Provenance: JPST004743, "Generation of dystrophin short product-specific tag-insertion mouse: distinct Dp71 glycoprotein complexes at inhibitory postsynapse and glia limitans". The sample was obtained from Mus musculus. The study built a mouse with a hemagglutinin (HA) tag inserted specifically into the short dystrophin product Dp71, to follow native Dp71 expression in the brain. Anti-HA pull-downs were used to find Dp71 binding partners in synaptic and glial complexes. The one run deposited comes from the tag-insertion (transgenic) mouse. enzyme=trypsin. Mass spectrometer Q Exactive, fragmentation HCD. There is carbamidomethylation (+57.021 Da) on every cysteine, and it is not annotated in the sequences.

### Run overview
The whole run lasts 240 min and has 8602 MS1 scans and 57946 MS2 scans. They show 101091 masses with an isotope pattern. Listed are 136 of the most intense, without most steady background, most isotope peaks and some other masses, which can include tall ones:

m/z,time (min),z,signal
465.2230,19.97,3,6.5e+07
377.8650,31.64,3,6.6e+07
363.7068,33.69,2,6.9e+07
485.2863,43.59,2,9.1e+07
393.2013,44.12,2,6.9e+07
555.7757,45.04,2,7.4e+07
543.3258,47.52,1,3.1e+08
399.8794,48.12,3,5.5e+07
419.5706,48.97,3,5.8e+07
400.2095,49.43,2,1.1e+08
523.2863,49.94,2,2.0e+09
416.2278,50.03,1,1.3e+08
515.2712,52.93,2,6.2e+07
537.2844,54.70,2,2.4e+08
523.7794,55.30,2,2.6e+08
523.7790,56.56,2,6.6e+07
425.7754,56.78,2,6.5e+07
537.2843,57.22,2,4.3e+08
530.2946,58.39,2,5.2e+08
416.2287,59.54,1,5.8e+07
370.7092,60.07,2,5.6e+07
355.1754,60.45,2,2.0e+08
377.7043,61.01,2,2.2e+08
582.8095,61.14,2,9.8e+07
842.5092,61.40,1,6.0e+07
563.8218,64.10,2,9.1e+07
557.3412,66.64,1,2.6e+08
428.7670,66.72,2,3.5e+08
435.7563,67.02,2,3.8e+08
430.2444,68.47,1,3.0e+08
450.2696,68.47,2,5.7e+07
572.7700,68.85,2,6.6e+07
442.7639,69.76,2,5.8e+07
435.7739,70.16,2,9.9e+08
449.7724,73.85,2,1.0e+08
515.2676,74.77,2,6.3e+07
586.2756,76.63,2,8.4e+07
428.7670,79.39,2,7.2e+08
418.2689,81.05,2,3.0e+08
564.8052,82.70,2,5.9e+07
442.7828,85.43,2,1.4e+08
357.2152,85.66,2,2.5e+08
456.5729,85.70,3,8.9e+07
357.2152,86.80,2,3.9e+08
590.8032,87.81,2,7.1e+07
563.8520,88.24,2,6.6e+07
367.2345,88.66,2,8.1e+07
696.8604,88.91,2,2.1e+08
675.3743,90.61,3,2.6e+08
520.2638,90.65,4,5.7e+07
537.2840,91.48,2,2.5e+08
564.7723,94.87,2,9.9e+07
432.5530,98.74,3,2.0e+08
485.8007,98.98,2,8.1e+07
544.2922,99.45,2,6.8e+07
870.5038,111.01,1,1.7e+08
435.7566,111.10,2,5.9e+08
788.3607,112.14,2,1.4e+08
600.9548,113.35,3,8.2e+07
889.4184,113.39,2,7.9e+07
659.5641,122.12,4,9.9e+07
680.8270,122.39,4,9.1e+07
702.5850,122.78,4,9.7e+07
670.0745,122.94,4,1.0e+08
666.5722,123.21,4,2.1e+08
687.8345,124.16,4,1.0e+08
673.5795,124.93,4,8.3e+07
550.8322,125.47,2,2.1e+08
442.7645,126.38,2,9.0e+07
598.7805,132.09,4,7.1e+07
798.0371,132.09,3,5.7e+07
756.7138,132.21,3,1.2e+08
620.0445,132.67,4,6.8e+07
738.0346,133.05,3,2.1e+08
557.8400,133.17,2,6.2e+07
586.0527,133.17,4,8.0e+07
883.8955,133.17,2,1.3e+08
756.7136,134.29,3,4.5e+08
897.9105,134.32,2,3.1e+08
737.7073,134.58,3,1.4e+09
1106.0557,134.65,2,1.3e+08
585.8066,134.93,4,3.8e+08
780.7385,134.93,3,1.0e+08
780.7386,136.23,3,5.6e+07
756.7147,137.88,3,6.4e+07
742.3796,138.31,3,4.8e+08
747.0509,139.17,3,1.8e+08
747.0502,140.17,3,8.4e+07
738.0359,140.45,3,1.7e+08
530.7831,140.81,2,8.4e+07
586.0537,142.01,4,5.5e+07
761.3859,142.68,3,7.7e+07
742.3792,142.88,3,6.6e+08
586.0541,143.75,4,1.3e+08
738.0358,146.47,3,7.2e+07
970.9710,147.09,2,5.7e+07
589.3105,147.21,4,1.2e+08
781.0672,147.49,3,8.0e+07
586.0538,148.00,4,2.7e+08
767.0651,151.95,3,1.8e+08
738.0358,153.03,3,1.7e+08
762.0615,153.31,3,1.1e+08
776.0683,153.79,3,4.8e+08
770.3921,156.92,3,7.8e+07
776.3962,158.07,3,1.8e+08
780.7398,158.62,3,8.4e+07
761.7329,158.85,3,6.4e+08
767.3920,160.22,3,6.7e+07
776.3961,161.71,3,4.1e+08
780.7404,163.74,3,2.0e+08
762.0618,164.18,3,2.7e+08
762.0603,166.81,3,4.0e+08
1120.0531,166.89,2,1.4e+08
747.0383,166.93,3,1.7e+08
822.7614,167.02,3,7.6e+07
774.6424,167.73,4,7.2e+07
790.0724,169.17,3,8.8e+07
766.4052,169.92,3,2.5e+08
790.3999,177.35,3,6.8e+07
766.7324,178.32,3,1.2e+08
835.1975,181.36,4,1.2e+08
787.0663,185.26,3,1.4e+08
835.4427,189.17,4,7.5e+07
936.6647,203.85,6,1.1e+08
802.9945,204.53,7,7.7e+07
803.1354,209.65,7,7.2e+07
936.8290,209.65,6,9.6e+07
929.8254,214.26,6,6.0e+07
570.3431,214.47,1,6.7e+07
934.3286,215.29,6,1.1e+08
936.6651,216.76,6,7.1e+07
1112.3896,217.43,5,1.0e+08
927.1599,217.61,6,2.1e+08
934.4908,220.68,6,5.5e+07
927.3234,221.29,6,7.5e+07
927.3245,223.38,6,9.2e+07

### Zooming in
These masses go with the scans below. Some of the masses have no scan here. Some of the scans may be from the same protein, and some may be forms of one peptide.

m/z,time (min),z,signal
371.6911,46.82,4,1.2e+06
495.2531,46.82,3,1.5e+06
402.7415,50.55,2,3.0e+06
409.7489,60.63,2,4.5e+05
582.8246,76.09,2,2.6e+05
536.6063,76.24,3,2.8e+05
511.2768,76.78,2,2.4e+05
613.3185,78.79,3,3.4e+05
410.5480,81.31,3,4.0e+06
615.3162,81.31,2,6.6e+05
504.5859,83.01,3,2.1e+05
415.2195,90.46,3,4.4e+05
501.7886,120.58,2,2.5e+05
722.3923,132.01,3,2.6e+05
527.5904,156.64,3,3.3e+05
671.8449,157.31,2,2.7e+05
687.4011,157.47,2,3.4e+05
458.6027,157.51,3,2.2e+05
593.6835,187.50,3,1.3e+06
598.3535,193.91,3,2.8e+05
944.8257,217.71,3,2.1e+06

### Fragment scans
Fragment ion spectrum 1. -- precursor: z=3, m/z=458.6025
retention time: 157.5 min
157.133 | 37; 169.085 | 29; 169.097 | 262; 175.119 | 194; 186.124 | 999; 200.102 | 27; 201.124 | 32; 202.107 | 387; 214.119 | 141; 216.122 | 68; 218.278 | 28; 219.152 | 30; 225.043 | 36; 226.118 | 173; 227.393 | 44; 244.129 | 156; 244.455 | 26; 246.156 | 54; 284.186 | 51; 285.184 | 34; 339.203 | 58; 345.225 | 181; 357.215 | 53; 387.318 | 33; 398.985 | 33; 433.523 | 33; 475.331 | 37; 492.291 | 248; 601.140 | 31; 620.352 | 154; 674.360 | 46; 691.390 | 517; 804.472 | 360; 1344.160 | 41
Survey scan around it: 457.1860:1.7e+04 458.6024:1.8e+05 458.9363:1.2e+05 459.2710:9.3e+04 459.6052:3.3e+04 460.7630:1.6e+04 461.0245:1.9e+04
Proposed peptides:
#1 NVIDKLAQFVAR (prob. 0.99)
From: Calcium homeostasis endoplasmic reticulum protein (Cherp, Q8CGZ0)
Annotation: 175.119 is y1, 246.156 is y2, 345.225 is y3, 492.291 is y4, 620.352 is y5, 691.390 is y6, 804.472 is y7, 214.119 is b2, 674.360 is y6-NH3, 186.124 is a2, 200.102 is internal-AQ, 244.129 is internal-DK, 357.215 is internal-IDK

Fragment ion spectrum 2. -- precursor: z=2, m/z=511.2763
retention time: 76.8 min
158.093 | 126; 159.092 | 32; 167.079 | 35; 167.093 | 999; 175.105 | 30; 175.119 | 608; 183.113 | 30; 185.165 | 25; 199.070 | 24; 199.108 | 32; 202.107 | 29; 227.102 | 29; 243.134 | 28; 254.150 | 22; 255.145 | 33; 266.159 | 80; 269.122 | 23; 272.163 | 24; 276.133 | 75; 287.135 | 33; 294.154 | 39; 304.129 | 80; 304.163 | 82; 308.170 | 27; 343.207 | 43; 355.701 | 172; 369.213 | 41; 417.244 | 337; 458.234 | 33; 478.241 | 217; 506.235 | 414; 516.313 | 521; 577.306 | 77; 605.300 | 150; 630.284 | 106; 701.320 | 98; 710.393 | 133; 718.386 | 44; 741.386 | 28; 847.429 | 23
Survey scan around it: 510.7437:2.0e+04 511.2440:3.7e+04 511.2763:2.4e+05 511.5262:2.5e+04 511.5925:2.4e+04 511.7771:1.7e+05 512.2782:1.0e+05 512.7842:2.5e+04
Proposed peptides:
#1 M(ox)Q(deam)TKVIER (prob. 0.80)
From: CLIP-associating protein 2 (Clasp2, Q8BRT1), if the peptide is right
Annotation: 175.119 is y1, 304.163 is y2, 417.244 is y3, 516.313 is y4, 506.235 is b4, 605.300 is b5, 718.386 is b6, 847.429 is b7, 158.093 is y1-NH3, 287.135 is y2-NH3, 577.306 is a5, 243.134 is internal-IE

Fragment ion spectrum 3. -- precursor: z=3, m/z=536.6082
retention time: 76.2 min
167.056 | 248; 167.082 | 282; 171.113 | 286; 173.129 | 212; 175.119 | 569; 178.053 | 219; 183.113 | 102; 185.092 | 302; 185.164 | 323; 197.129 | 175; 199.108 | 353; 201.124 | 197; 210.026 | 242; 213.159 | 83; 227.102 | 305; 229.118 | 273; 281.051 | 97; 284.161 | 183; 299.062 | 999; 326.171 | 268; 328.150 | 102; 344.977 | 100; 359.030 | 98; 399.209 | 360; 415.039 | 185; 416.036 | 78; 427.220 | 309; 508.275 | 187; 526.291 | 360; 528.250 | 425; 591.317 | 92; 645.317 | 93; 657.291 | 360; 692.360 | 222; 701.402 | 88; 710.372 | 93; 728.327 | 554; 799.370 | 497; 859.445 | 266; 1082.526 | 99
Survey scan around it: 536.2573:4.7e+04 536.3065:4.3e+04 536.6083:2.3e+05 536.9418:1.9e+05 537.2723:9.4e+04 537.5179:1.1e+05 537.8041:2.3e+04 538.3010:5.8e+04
Proposed peptides:
#1 TPEVVPSVAAEESHR (prob. 0.99)
From: Ankyrin-2 (Ank2, Q8C8R3)
Annotation: 175.119 is y1, 399.209 is y3, 528.250 is y4, 657.291 is y5, 728.327 is y6, 799.370 is y7, 1082.526 is y10, 199.108 is b2, 328.150 is b3, 427.220 is b4, 526.291 is b5, 710.372 is b7, 508.275 is b5-H2O, 692.360 is b7-H2O, 171.113 is a2, 167.082 is internal-PS-H2O, 185.092 is internal-PS, 197.129 is internal-VP, 201.124 is internal-EV-CO, 227.102 is internal-PE, 229.118 is internal-EV, 284.161 is internal-VPS, 326.171 is internal-PEV

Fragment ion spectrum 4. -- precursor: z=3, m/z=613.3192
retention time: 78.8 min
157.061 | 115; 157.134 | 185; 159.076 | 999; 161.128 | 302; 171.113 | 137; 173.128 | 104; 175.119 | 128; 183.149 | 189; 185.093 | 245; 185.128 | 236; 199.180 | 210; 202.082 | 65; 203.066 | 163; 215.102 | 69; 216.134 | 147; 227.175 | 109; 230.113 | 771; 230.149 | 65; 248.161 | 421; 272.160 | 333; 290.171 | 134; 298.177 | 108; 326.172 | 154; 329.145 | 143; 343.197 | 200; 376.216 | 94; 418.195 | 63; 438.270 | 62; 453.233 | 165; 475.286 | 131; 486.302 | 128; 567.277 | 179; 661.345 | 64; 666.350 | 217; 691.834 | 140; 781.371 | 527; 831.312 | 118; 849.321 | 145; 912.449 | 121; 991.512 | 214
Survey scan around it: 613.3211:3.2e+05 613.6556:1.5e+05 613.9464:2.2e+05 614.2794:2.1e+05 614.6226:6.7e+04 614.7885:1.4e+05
Proposed peptides: none found

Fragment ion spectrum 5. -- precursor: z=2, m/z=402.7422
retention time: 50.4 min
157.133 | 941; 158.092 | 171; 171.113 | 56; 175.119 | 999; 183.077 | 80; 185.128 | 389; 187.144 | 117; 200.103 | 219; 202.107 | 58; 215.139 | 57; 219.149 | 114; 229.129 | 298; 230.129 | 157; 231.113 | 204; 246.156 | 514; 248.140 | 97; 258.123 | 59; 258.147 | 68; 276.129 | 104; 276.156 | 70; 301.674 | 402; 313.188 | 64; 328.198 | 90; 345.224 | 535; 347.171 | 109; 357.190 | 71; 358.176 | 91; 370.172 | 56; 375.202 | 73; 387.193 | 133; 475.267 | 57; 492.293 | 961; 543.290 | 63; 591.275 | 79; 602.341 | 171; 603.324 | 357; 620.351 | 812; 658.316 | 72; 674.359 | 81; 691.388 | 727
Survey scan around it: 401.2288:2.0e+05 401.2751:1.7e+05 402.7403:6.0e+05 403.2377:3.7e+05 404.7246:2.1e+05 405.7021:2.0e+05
Relative to scan 1, this peptide measures about 569.32 Da lighter. Recurring here: scan 1's y1, y2, y3, y4, y5 and y6.
Proposed peptides:
#1 LAQFVAR (prob. 0.99)
From: Calcium homeostasis endoplasmic reticulum protein (Cherp, Q8CGZ0)
Annotation: 175.119 is y1, 246.156 is y2, 345.224 is y3, 492.293 is y4, 620.351 is y5, 691.388 is y6, 185.128 is b2, 313.188 is b3, 158.092 is y1-NH3, 229.129 is y2-NH3, 328.198 is y3-NH3, 475.267 is y4-NH3, 603.324 is y5-NH3, 674.359 is y6-NH3, 157.133 is a2, 171.113 is internal-VA, 200.103 is internal-AQ, 347.171 is internal-AQF, 375.202 is internal-QFV

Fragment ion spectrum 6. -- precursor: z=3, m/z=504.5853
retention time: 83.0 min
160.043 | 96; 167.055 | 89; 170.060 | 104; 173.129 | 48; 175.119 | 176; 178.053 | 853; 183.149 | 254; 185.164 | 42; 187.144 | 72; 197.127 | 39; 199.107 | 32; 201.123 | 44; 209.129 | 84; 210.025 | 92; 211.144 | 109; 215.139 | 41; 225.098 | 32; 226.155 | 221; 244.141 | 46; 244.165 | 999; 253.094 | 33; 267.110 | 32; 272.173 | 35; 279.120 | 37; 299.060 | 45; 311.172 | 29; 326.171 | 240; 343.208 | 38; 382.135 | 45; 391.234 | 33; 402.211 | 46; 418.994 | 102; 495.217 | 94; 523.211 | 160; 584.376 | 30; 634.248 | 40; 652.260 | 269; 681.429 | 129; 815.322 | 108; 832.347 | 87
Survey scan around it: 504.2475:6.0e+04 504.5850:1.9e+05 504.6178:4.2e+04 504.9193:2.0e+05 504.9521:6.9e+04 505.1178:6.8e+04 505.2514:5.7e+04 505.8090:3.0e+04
Proposed peptides:
#1 (fo)-LEDHEYKPLDPK (prob. 0.40)
From: Calcium homeostasis endoplasmic reticulum protein (Cherp, Q8CGZ0), if the peptide is right
Annotation: 244.165 is y2, 523.211 is b4, 652.260 is b5, 815.322 is b6, 226.155 is y2-H2O, 634.248 is b5-H2O, 495.217 is a4, 326.171 is internal-PLD, 382.135 is internal-EDH

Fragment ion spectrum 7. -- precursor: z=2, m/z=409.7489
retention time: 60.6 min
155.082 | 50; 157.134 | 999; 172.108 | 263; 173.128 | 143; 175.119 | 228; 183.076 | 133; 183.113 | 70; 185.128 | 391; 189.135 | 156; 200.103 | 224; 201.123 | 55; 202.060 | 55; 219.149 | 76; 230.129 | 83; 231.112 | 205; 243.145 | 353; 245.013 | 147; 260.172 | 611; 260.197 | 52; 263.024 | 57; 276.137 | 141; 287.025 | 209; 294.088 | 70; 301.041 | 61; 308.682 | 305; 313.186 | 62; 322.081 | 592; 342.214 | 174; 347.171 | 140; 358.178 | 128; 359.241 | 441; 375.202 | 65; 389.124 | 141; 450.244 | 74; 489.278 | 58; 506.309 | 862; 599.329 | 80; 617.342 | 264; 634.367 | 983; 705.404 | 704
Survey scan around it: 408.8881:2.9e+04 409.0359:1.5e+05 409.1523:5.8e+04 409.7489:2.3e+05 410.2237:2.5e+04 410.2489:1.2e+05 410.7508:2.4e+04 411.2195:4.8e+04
Compared with scan 5, the neutral mass is about 14.01 Da heavier. The peaks in common include that scan's b2 and b3. Moved by the same mass: scan 5's y1 to 189.135, y2 to 260.172, y3 to 359.241, y4 to 506.309, y5 to 634.367.
Proposed peptides:
#1 LAQFVAR(me) (prob. 0.90)
From: Calcium homeostasis endoplasmic reticulum protein (Cherp, Q8CGZ0)
Annotation: 189.135 is y1, 260.172 is y2, 359.241 is y3, 506.309 is y4, 634.367 is y5, 705.404 is y6, 185.128 is b2, 313.186 is b3, 172.108 is y1-NH3, 243.145 is y2-NH3, 342.214 is y3-NH3, 489.278 is y4-NH3, 617.342 is y5-NH3, 157.134 is a2, 200.103 is internal-AQ, 276.137 is internal-QF, 347.171 is internal-AQF, 375.202 is internal-QFV

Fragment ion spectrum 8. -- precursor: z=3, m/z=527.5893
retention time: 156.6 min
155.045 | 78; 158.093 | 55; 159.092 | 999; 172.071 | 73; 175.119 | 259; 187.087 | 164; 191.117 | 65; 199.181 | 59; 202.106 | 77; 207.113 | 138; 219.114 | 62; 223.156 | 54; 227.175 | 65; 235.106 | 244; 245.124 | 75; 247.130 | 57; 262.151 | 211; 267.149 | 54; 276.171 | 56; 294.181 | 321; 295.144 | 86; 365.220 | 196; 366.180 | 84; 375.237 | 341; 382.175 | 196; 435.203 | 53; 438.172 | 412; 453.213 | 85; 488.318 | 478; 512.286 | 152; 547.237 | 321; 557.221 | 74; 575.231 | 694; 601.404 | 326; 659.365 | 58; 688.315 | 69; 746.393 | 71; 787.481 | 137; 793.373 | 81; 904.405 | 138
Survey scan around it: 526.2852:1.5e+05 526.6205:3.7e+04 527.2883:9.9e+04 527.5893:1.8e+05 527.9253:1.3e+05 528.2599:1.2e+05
Proposed peptides:
#1 (fo)-SGQHHIFSFFAFK (prob. 0.85)
From: Ankyrin-2 (Ank2, Q8C8R3)
Annotation: 294.181 is y2, 365.220 is y3, 512.286 is y4, 746.393 is y6, 438.172 is b4, 575.231 is b5, 688.315 is b6, 276.171 is y2-H2O, 155.045 is b2-H2O, 557.221 is b5-H2O, 904.405 is b8-H2O, 547.237 is a5, 366.180 is internal-FFA, 382.175 is internal-FSF, 453.213 is internal-SFFA

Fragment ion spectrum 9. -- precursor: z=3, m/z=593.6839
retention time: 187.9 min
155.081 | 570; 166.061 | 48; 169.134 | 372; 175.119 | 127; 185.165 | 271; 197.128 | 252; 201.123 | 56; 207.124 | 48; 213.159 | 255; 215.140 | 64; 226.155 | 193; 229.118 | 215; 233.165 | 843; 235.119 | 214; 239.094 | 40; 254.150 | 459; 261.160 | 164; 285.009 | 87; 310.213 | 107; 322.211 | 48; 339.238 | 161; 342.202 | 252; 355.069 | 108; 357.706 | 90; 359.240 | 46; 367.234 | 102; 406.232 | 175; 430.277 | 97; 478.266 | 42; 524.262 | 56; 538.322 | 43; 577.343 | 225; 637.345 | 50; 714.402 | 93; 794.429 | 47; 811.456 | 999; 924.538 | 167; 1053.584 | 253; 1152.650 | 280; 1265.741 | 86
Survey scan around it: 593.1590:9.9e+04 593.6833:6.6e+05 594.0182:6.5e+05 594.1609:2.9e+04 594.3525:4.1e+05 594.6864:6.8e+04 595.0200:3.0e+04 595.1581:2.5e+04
Proposed peptides:
#1 FLGPVIVEIPHFAALR (prob. 0.99)
From: Ankyrin-2 (Ank2, Q8C8R3)
Annotation: 175.119 is y1, 359.240 is y3, 430.277 is y4, 577.343 is y5, 714.402 is y6, 357.706 is y6^2, 811.456 is y7, 406.232 is y7^2, 924.538 is y8, 1053.584 is y9, 1152.650 is y10, 1265.741 is y11, 261.160 is b2, 794.429 is y7-NH3, 233.165 is a2, 155.081 is internal-GP, 169.134 is internal-PV-CO, 185.165 is internal-VI-CO, 197.128 is internal-PV, 201.123 is internal-VE-CO, 207.124 is internal-PH-CO, 213.159 is internal-VI, 229.118 is internal-VE, 235.119 is internal-PH, 254.150 is internal-GPV, 310.213 is internal-PVI, 342.202 is internal-IVE, 367.234 is internal-LGPV, 524.262 is internal-PHFAA, 538.322 is internal-PVIVE, 637.345 is internal-PHFAAL

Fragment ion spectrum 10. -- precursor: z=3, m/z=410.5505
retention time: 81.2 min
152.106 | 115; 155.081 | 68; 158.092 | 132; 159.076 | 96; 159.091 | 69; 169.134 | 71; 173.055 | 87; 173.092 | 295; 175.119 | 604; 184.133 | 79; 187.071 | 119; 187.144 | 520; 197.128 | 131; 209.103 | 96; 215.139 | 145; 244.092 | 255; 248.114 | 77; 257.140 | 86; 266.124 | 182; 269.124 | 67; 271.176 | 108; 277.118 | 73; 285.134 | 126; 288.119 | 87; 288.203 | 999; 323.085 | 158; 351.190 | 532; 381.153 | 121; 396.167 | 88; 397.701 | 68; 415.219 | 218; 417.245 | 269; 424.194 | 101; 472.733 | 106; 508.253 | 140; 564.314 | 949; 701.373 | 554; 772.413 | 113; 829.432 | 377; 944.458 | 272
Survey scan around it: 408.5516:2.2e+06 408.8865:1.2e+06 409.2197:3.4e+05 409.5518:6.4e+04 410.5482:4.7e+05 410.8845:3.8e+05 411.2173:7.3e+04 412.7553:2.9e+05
Proposed peptides:
#1 ITADGAHFELR (prob. 0.99)
From: Calcium homeostasis endoplasmic reticulum protein (Cherp, Q8CGZ0)
Annotation: 175.119 is y1, 288.203 is y2, 417.245 is y3, 564.314 is y4, 701.373 is y5, 351.190 is y5^2, 772.413 is y6, 829.432 is y7, 415.219 is y7^2, 944.458 is y8, 472.733 is y8^2, 508.253 is y9^2, 215.139 is b2, 158.092 is y1-NH3, 271.176 is y2-NH3, 197.128 is b2-H2O, 187.144 is a2, 155.081 is internal-TA-H2O, 159.076 is internal-AD-CO, 173.055 is internal-DG, 173.092 is internal-TA, 187.071 is internal-AD, 209.103 is internal-AH, 244.092 is internal-ADG, 257.140 is internal-HF-CO, 266.124 is internal-GAH, 277.118 is internal-FE, 285.134 is internal-HF, 288.119 is internal-TAD, 381.153 is internal-DGAH

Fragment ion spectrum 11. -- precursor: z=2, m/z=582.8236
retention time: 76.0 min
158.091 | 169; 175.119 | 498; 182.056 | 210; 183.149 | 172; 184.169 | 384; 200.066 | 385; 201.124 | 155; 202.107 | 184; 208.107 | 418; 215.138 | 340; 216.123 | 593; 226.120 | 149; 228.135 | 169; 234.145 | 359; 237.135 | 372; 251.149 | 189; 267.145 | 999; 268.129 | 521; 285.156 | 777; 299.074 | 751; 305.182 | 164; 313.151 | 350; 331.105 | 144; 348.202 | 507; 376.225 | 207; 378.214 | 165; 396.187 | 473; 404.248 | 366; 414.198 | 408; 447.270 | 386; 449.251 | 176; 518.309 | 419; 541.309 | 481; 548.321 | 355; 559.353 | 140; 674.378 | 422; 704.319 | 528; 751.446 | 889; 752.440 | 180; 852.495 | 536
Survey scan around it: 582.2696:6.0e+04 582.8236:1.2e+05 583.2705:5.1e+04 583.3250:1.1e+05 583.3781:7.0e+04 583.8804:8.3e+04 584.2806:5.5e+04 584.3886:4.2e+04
Proposed peptides:
#1 (fo)-NGITPLHVASK (prob. 0.85)
From: Ankyrin-2 (Ank2, Q8C8R3)
Annotation: 234.145 is y2, 305.182 is y3, 404.248 is y4, 541.309 is y5, 751.446 is y7, 376.225 is y7^2, 852.495 is y8, 200.066 is b2, 313.151 is b3, 414.198 is b4, 182.056 is b2-H2O, 396.187 is b4-H2O, 285.156 is a3, 348.202 is internal-PLH, 447.270 is internal-PLHV, 449.251 is internal-TPLH, 518.309 is internal-PLHVA

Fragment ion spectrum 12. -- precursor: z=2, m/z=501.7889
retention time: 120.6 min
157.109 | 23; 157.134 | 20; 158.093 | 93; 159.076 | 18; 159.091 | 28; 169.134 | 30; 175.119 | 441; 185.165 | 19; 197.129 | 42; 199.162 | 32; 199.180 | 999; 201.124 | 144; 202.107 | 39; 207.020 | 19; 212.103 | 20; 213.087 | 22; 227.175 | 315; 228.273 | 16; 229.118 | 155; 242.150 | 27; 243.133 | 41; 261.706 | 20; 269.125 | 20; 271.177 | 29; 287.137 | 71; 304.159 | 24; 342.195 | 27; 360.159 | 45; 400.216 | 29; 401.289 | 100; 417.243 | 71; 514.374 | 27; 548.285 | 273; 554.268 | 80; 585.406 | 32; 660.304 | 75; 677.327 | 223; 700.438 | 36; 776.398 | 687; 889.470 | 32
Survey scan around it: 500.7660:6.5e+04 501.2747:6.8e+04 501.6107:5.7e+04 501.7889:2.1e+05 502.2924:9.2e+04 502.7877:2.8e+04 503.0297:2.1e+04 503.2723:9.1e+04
Proposed peptides:
#1 LIVEMLER (prob. 0.99)
From: Microtubule-actin cross-linking factor 1, isoforms 1/2/3/4 (Macf1, Q9QXZ0)
Annotation: 175.119 is y1, 304.159 is y2, 417.243 is y3, 548.285 is y4, 677.327 is y5, 776.398 is y6, 889.470 is y7, 227.175 is b2, 157.109 is y1-H2O, 158.093 is y1-NH3, 287.137 is y2-NH3, 400.216 is y3-NH3, 660.304 is y5-NH3, 199.180 is a2, 201.124 is internal-VE-CO, 229.118 is internal-VE, 243.133 is internal-LE, 360.159 is internal-VEM

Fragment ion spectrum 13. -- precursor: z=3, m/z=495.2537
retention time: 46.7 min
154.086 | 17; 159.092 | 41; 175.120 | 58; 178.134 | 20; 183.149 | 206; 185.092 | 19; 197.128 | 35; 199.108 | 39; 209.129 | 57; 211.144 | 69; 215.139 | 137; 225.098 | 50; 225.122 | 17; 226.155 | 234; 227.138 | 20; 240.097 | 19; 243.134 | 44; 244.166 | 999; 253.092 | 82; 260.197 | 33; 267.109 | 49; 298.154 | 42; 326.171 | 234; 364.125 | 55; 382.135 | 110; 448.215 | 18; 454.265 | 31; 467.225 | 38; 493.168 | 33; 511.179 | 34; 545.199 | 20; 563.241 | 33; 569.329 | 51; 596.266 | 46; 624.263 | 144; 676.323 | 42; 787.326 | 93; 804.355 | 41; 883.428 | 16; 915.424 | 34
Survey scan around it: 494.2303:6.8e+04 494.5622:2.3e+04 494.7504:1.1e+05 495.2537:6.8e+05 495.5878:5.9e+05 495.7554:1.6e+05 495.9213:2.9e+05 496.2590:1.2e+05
Proposed peptides:
#1 LEDHEYKPLDPK (prob. 0.90)
From: Calcium homeostasis endoplasmic reticulum protein (Cherp, Q8CGZ0)
Annotation: 244.166 is y2, 569.329 is y5, 243.134 is b2, 624.263 is b5, 787.326 is b6, 915.424 is b7, 226.155 is y2-H2O, 227.138 is y2-NH3, 454.265 is y4-H2O, 225.122 is b2-H2O, 215.139 is a2, 596.266 is a5, 183.149 is internal-PL-CO, 211.144 is internal-PL, 225.098 is internal-DH-CO, 253.092 is internal-DH, 267.109 is internal-HE, 326.171 is internal-PLD, 364.125 is internal-EDH-H2O, 382.135 is internal-EDH, 511.179 is internal-EDHE, 545.199 is internal-DHEY

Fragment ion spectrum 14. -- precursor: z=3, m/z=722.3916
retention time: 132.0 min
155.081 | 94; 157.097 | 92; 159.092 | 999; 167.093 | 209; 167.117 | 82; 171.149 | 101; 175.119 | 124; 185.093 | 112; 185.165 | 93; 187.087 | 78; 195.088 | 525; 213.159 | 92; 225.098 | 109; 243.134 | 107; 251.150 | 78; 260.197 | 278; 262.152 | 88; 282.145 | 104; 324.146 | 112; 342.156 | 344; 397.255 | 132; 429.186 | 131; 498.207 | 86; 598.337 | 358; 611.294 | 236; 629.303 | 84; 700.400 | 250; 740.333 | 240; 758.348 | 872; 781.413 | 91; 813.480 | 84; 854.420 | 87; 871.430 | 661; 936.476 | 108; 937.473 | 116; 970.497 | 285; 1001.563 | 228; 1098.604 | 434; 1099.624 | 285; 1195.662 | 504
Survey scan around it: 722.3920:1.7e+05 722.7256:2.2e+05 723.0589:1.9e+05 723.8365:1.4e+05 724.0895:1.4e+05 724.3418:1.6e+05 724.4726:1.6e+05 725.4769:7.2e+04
Proposed peptides:
#1 GHFSSLELVPPSTLTTTHLK (prob. 0.99)
From: Microtubule-actin cross-linking factor 1, isoforms 1/2/3/4 (Macf1, Q9QXZ0)
Annotation: 260.197 is y2, 397.255 is y3, 700.400 is y6, 813.480 is y7, 1001.563 is y9, 1098.604 is y10, 1195.662 is y11, 598.337 is y11^2, 195.088 is b2, 342.156 is b3, 429.186 is b4, 629.303 is b6, 758.348 is b7, 871.430 is b8, 970.497 is b9, 324.146 is b3-H2O, 498.207 is b5-H2O, 611.294 is b6-H2O, 740.333 is b7-H2O, 167.093 is a2, 157.097 is internal-PS-CO, 185.093 is internal-PS, 185.165 is internal-LV-CO, 213.159 is internal-LV, 243.134 is internal-LE, 251.150 is internal-HL, 282.145 is internal-PPS

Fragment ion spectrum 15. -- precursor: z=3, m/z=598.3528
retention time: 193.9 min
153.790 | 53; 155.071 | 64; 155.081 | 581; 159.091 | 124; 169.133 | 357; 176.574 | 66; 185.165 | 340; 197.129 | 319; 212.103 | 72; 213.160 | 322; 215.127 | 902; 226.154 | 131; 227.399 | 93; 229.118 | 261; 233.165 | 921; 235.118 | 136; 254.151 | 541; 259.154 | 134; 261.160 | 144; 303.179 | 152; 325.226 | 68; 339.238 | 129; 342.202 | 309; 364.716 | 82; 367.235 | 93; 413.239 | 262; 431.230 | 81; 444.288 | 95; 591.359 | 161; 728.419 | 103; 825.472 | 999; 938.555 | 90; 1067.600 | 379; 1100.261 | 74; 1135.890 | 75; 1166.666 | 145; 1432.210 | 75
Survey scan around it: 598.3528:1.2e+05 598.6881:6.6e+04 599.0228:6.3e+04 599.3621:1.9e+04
Compared with scan 9, this peptide measures about 14.01 Da heavier. Shared peaks include scan 9's b2. Moved by the same mass, divided by the ion's charge: scan 9's y4 to 444.288, y5 to 591.359, y6 to 728.419, y6^2 to 364.716, y7 to 825.472.
Proposed peptides:
#1 FLGPVIVEIPHFAALR(me) (prob. 0.85)
From: Ankyrin-2 (Ank2, Q8C8R3)
Annotation: 444.288 is y4, 591.359 is y5, 728.419 is y6, 364.716 is y6^2, 825.472 is y7, 413.239 is y7^2, 938.555 is y8, 1067.600 is y9, 1166.666 is y10, 261.160 is b2, 233.165 is a2, 254.151 is internal-GPV, 342.202 is internal-IVE, 367.235 is internal-LGPV

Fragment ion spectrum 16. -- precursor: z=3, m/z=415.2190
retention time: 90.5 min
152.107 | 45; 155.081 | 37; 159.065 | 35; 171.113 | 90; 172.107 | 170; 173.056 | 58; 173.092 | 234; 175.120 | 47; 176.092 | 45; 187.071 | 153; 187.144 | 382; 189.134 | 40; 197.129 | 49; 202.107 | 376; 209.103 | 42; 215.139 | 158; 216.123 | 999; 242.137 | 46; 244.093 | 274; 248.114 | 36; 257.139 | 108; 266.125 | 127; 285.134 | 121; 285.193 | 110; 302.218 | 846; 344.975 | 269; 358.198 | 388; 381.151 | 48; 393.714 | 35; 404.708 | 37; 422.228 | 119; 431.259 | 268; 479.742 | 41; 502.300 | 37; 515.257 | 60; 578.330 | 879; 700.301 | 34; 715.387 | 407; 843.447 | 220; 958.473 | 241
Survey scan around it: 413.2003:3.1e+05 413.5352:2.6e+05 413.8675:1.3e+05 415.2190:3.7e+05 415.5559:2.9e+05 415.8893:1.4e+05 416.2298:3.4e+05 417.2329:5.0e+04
Against scan 10, this peptide measures about 14.01 Da heavier. Shared peaks include scan 10's b2. Moved by the same mass, divided by the ion's charge: scan 10's y3 to 431.259, y4 to 578.330, y5 to 715.387, y5^2 to 358.198, y7 to 843.447.
Proposed peptides:
#1 ITADGAHFELR(me) (prob. 0.90)
From: Calcium homeostasis endoplasmic reticulum protein (Cherp, Q8CGZ0)
Annotation: 189.134 is y1, 302.218 is y2, 431.259 is y3, 578.330 is y4, 715.387 is y5, 358.198 is y5^2, 393.714 is y6^2, 843.447 is y7, 422.228 is y7^2, 958.473 is y8, 479.742 is y8^2, 515.257 is y9^2, 215.139 is b2, 172.107 is y1-NH3, 285.193 is y2-NH3, 197.129 is b2-H2O, 187.144 is a2, 155.081 is internal-TA-H2O, 173.056 is internal-DG, 173.092 is internal-TA, 187.071 is internal-AD, 209.103 is internal-AH, 244.093 is internal-ADG, 257.139 is internal-HF-CO, 266.125 is internal-GAH, 285.134 is internal-HF, 381.151 is internal-DGAH

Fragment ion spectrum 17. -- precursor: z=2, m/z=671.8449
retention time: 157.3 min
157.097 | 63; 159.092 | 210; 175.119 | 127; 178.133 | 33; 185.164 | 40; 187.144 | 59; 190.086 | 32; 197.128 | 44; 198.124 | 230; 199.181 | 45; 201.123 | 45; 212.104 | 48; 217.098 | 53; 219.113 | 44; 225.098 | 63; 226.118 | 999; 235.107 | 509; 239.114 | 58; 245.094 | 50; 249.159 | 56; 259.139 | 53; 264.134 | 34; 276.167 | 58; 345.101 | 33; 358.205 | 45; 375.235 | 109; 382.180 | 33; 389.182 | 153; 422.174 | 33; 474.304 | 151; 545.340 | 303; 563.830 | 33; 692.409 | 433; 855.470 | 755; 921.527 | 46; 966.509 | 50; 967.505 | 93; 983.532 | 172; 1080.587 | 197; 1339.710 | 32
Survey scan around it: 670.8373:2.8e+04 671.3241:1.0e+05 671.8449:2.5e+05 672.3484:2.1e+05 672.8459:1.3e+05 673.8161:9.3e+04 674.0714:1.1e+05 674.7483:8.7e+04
Proposed peptides:
#1 DFPQYFAVVSR(me) (prob. 0.50)
From: Ankyrin-2 (Ank2, Q8C8R3) (or a close relative), if the peptide is right
Annotation: 276.167 is y2, 375.235 is y3, 474.304 is y4, 545.340 is y5, 692.409 is y6, 855.470 is y7, 983.532 is y8, 1080.587 is y9, 259.139 is y2-NH3, 358.205 is y3-NH3, 966.509 is y8-NH3, 245.094 is b2-H2O, 235.107 is a2, 198.124 is internal-PQ-CO, 219.113 is internal-FA, 226.118 is internal-PQ, 389.182 is internal-PQY

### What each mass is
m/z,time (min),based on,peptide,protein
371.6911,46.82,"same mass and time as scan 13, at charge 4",LEDHEYKPLDPK,Cherp
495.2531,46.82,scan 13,LEDHEYKPLDPK,Cherp
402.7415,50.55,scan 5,LAQFVAR,Cherp
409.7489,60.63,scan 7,LAQFVAR(me),Cherp
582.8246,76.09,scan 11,(fo)-NGITPLHVASK,Ank2
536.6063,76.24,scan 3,TPEVVPSVAAEESHR,Ank2
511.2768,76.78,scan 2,M(ox)Q(deam)TKVIER (uncertain),"Clasp2, if the peptide is right"
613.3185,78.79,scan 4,unassigned,-
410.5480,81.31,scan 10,ITADGAHFELR,Cherp
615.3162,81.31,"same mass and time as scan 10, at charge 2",ITADGAHFELR,Cherp
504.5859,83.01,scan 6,(fo)-LEDHEYKPLDPK (only a guess),"Cherp, if the peptide is right"
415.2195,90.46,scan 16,ITADGAHFELR(me),Cherp
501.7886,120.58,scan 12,LIVEMLER,Macf1
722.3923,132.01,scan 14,GHFSSLELVPPSTLTTTHLK,Macf1
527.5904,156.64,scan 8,(fo)-SGQHHIFSFFAFK,Ank2
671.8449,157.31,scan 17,DFPQYFAVVSR(me) (uncertain),"Ank2 (or a close relative), if the peptide is right"
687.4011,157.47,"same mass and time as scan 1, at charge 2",NVIDKLAQFVAR,Cherp
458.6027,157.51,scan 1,NVIDKLAQFVAR,Cherp
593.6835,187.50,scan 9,FLGPVIVEIPHFAALR,Ank2
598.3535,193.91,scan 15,FLGPVIVEIPHFAALR(me),Ank2
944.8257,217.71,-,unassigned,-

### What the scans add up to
- Scans 1, 5, 7, 10, 13 and 16: 4 peptides of Calcium homeostasis endoplasmic reticulum protein (Cherp, Q8CGZ0). These scans cover residues 14-25, 201-211 and 670-681 of its 936 residues. Scan 6 may belong here too.
- Scans 3, 8, 9, 11 and 15: 4 peptides of Ankyrin-2 (Ank2, Q8C8R3). These scans cover residues 265-275, 1040-1055, 1362-1374 and 2059-2073 of its 3898 residues. Scan 17 may belong here too.
- Scans 12 and 14: 2 peptides of Microtubule-actin cross-linking factor 1, isoforms 1/2/3/4 (Macf1, Q9QXZ0). These scans cover residues 408-415 and 530-549 of its 7354 residues.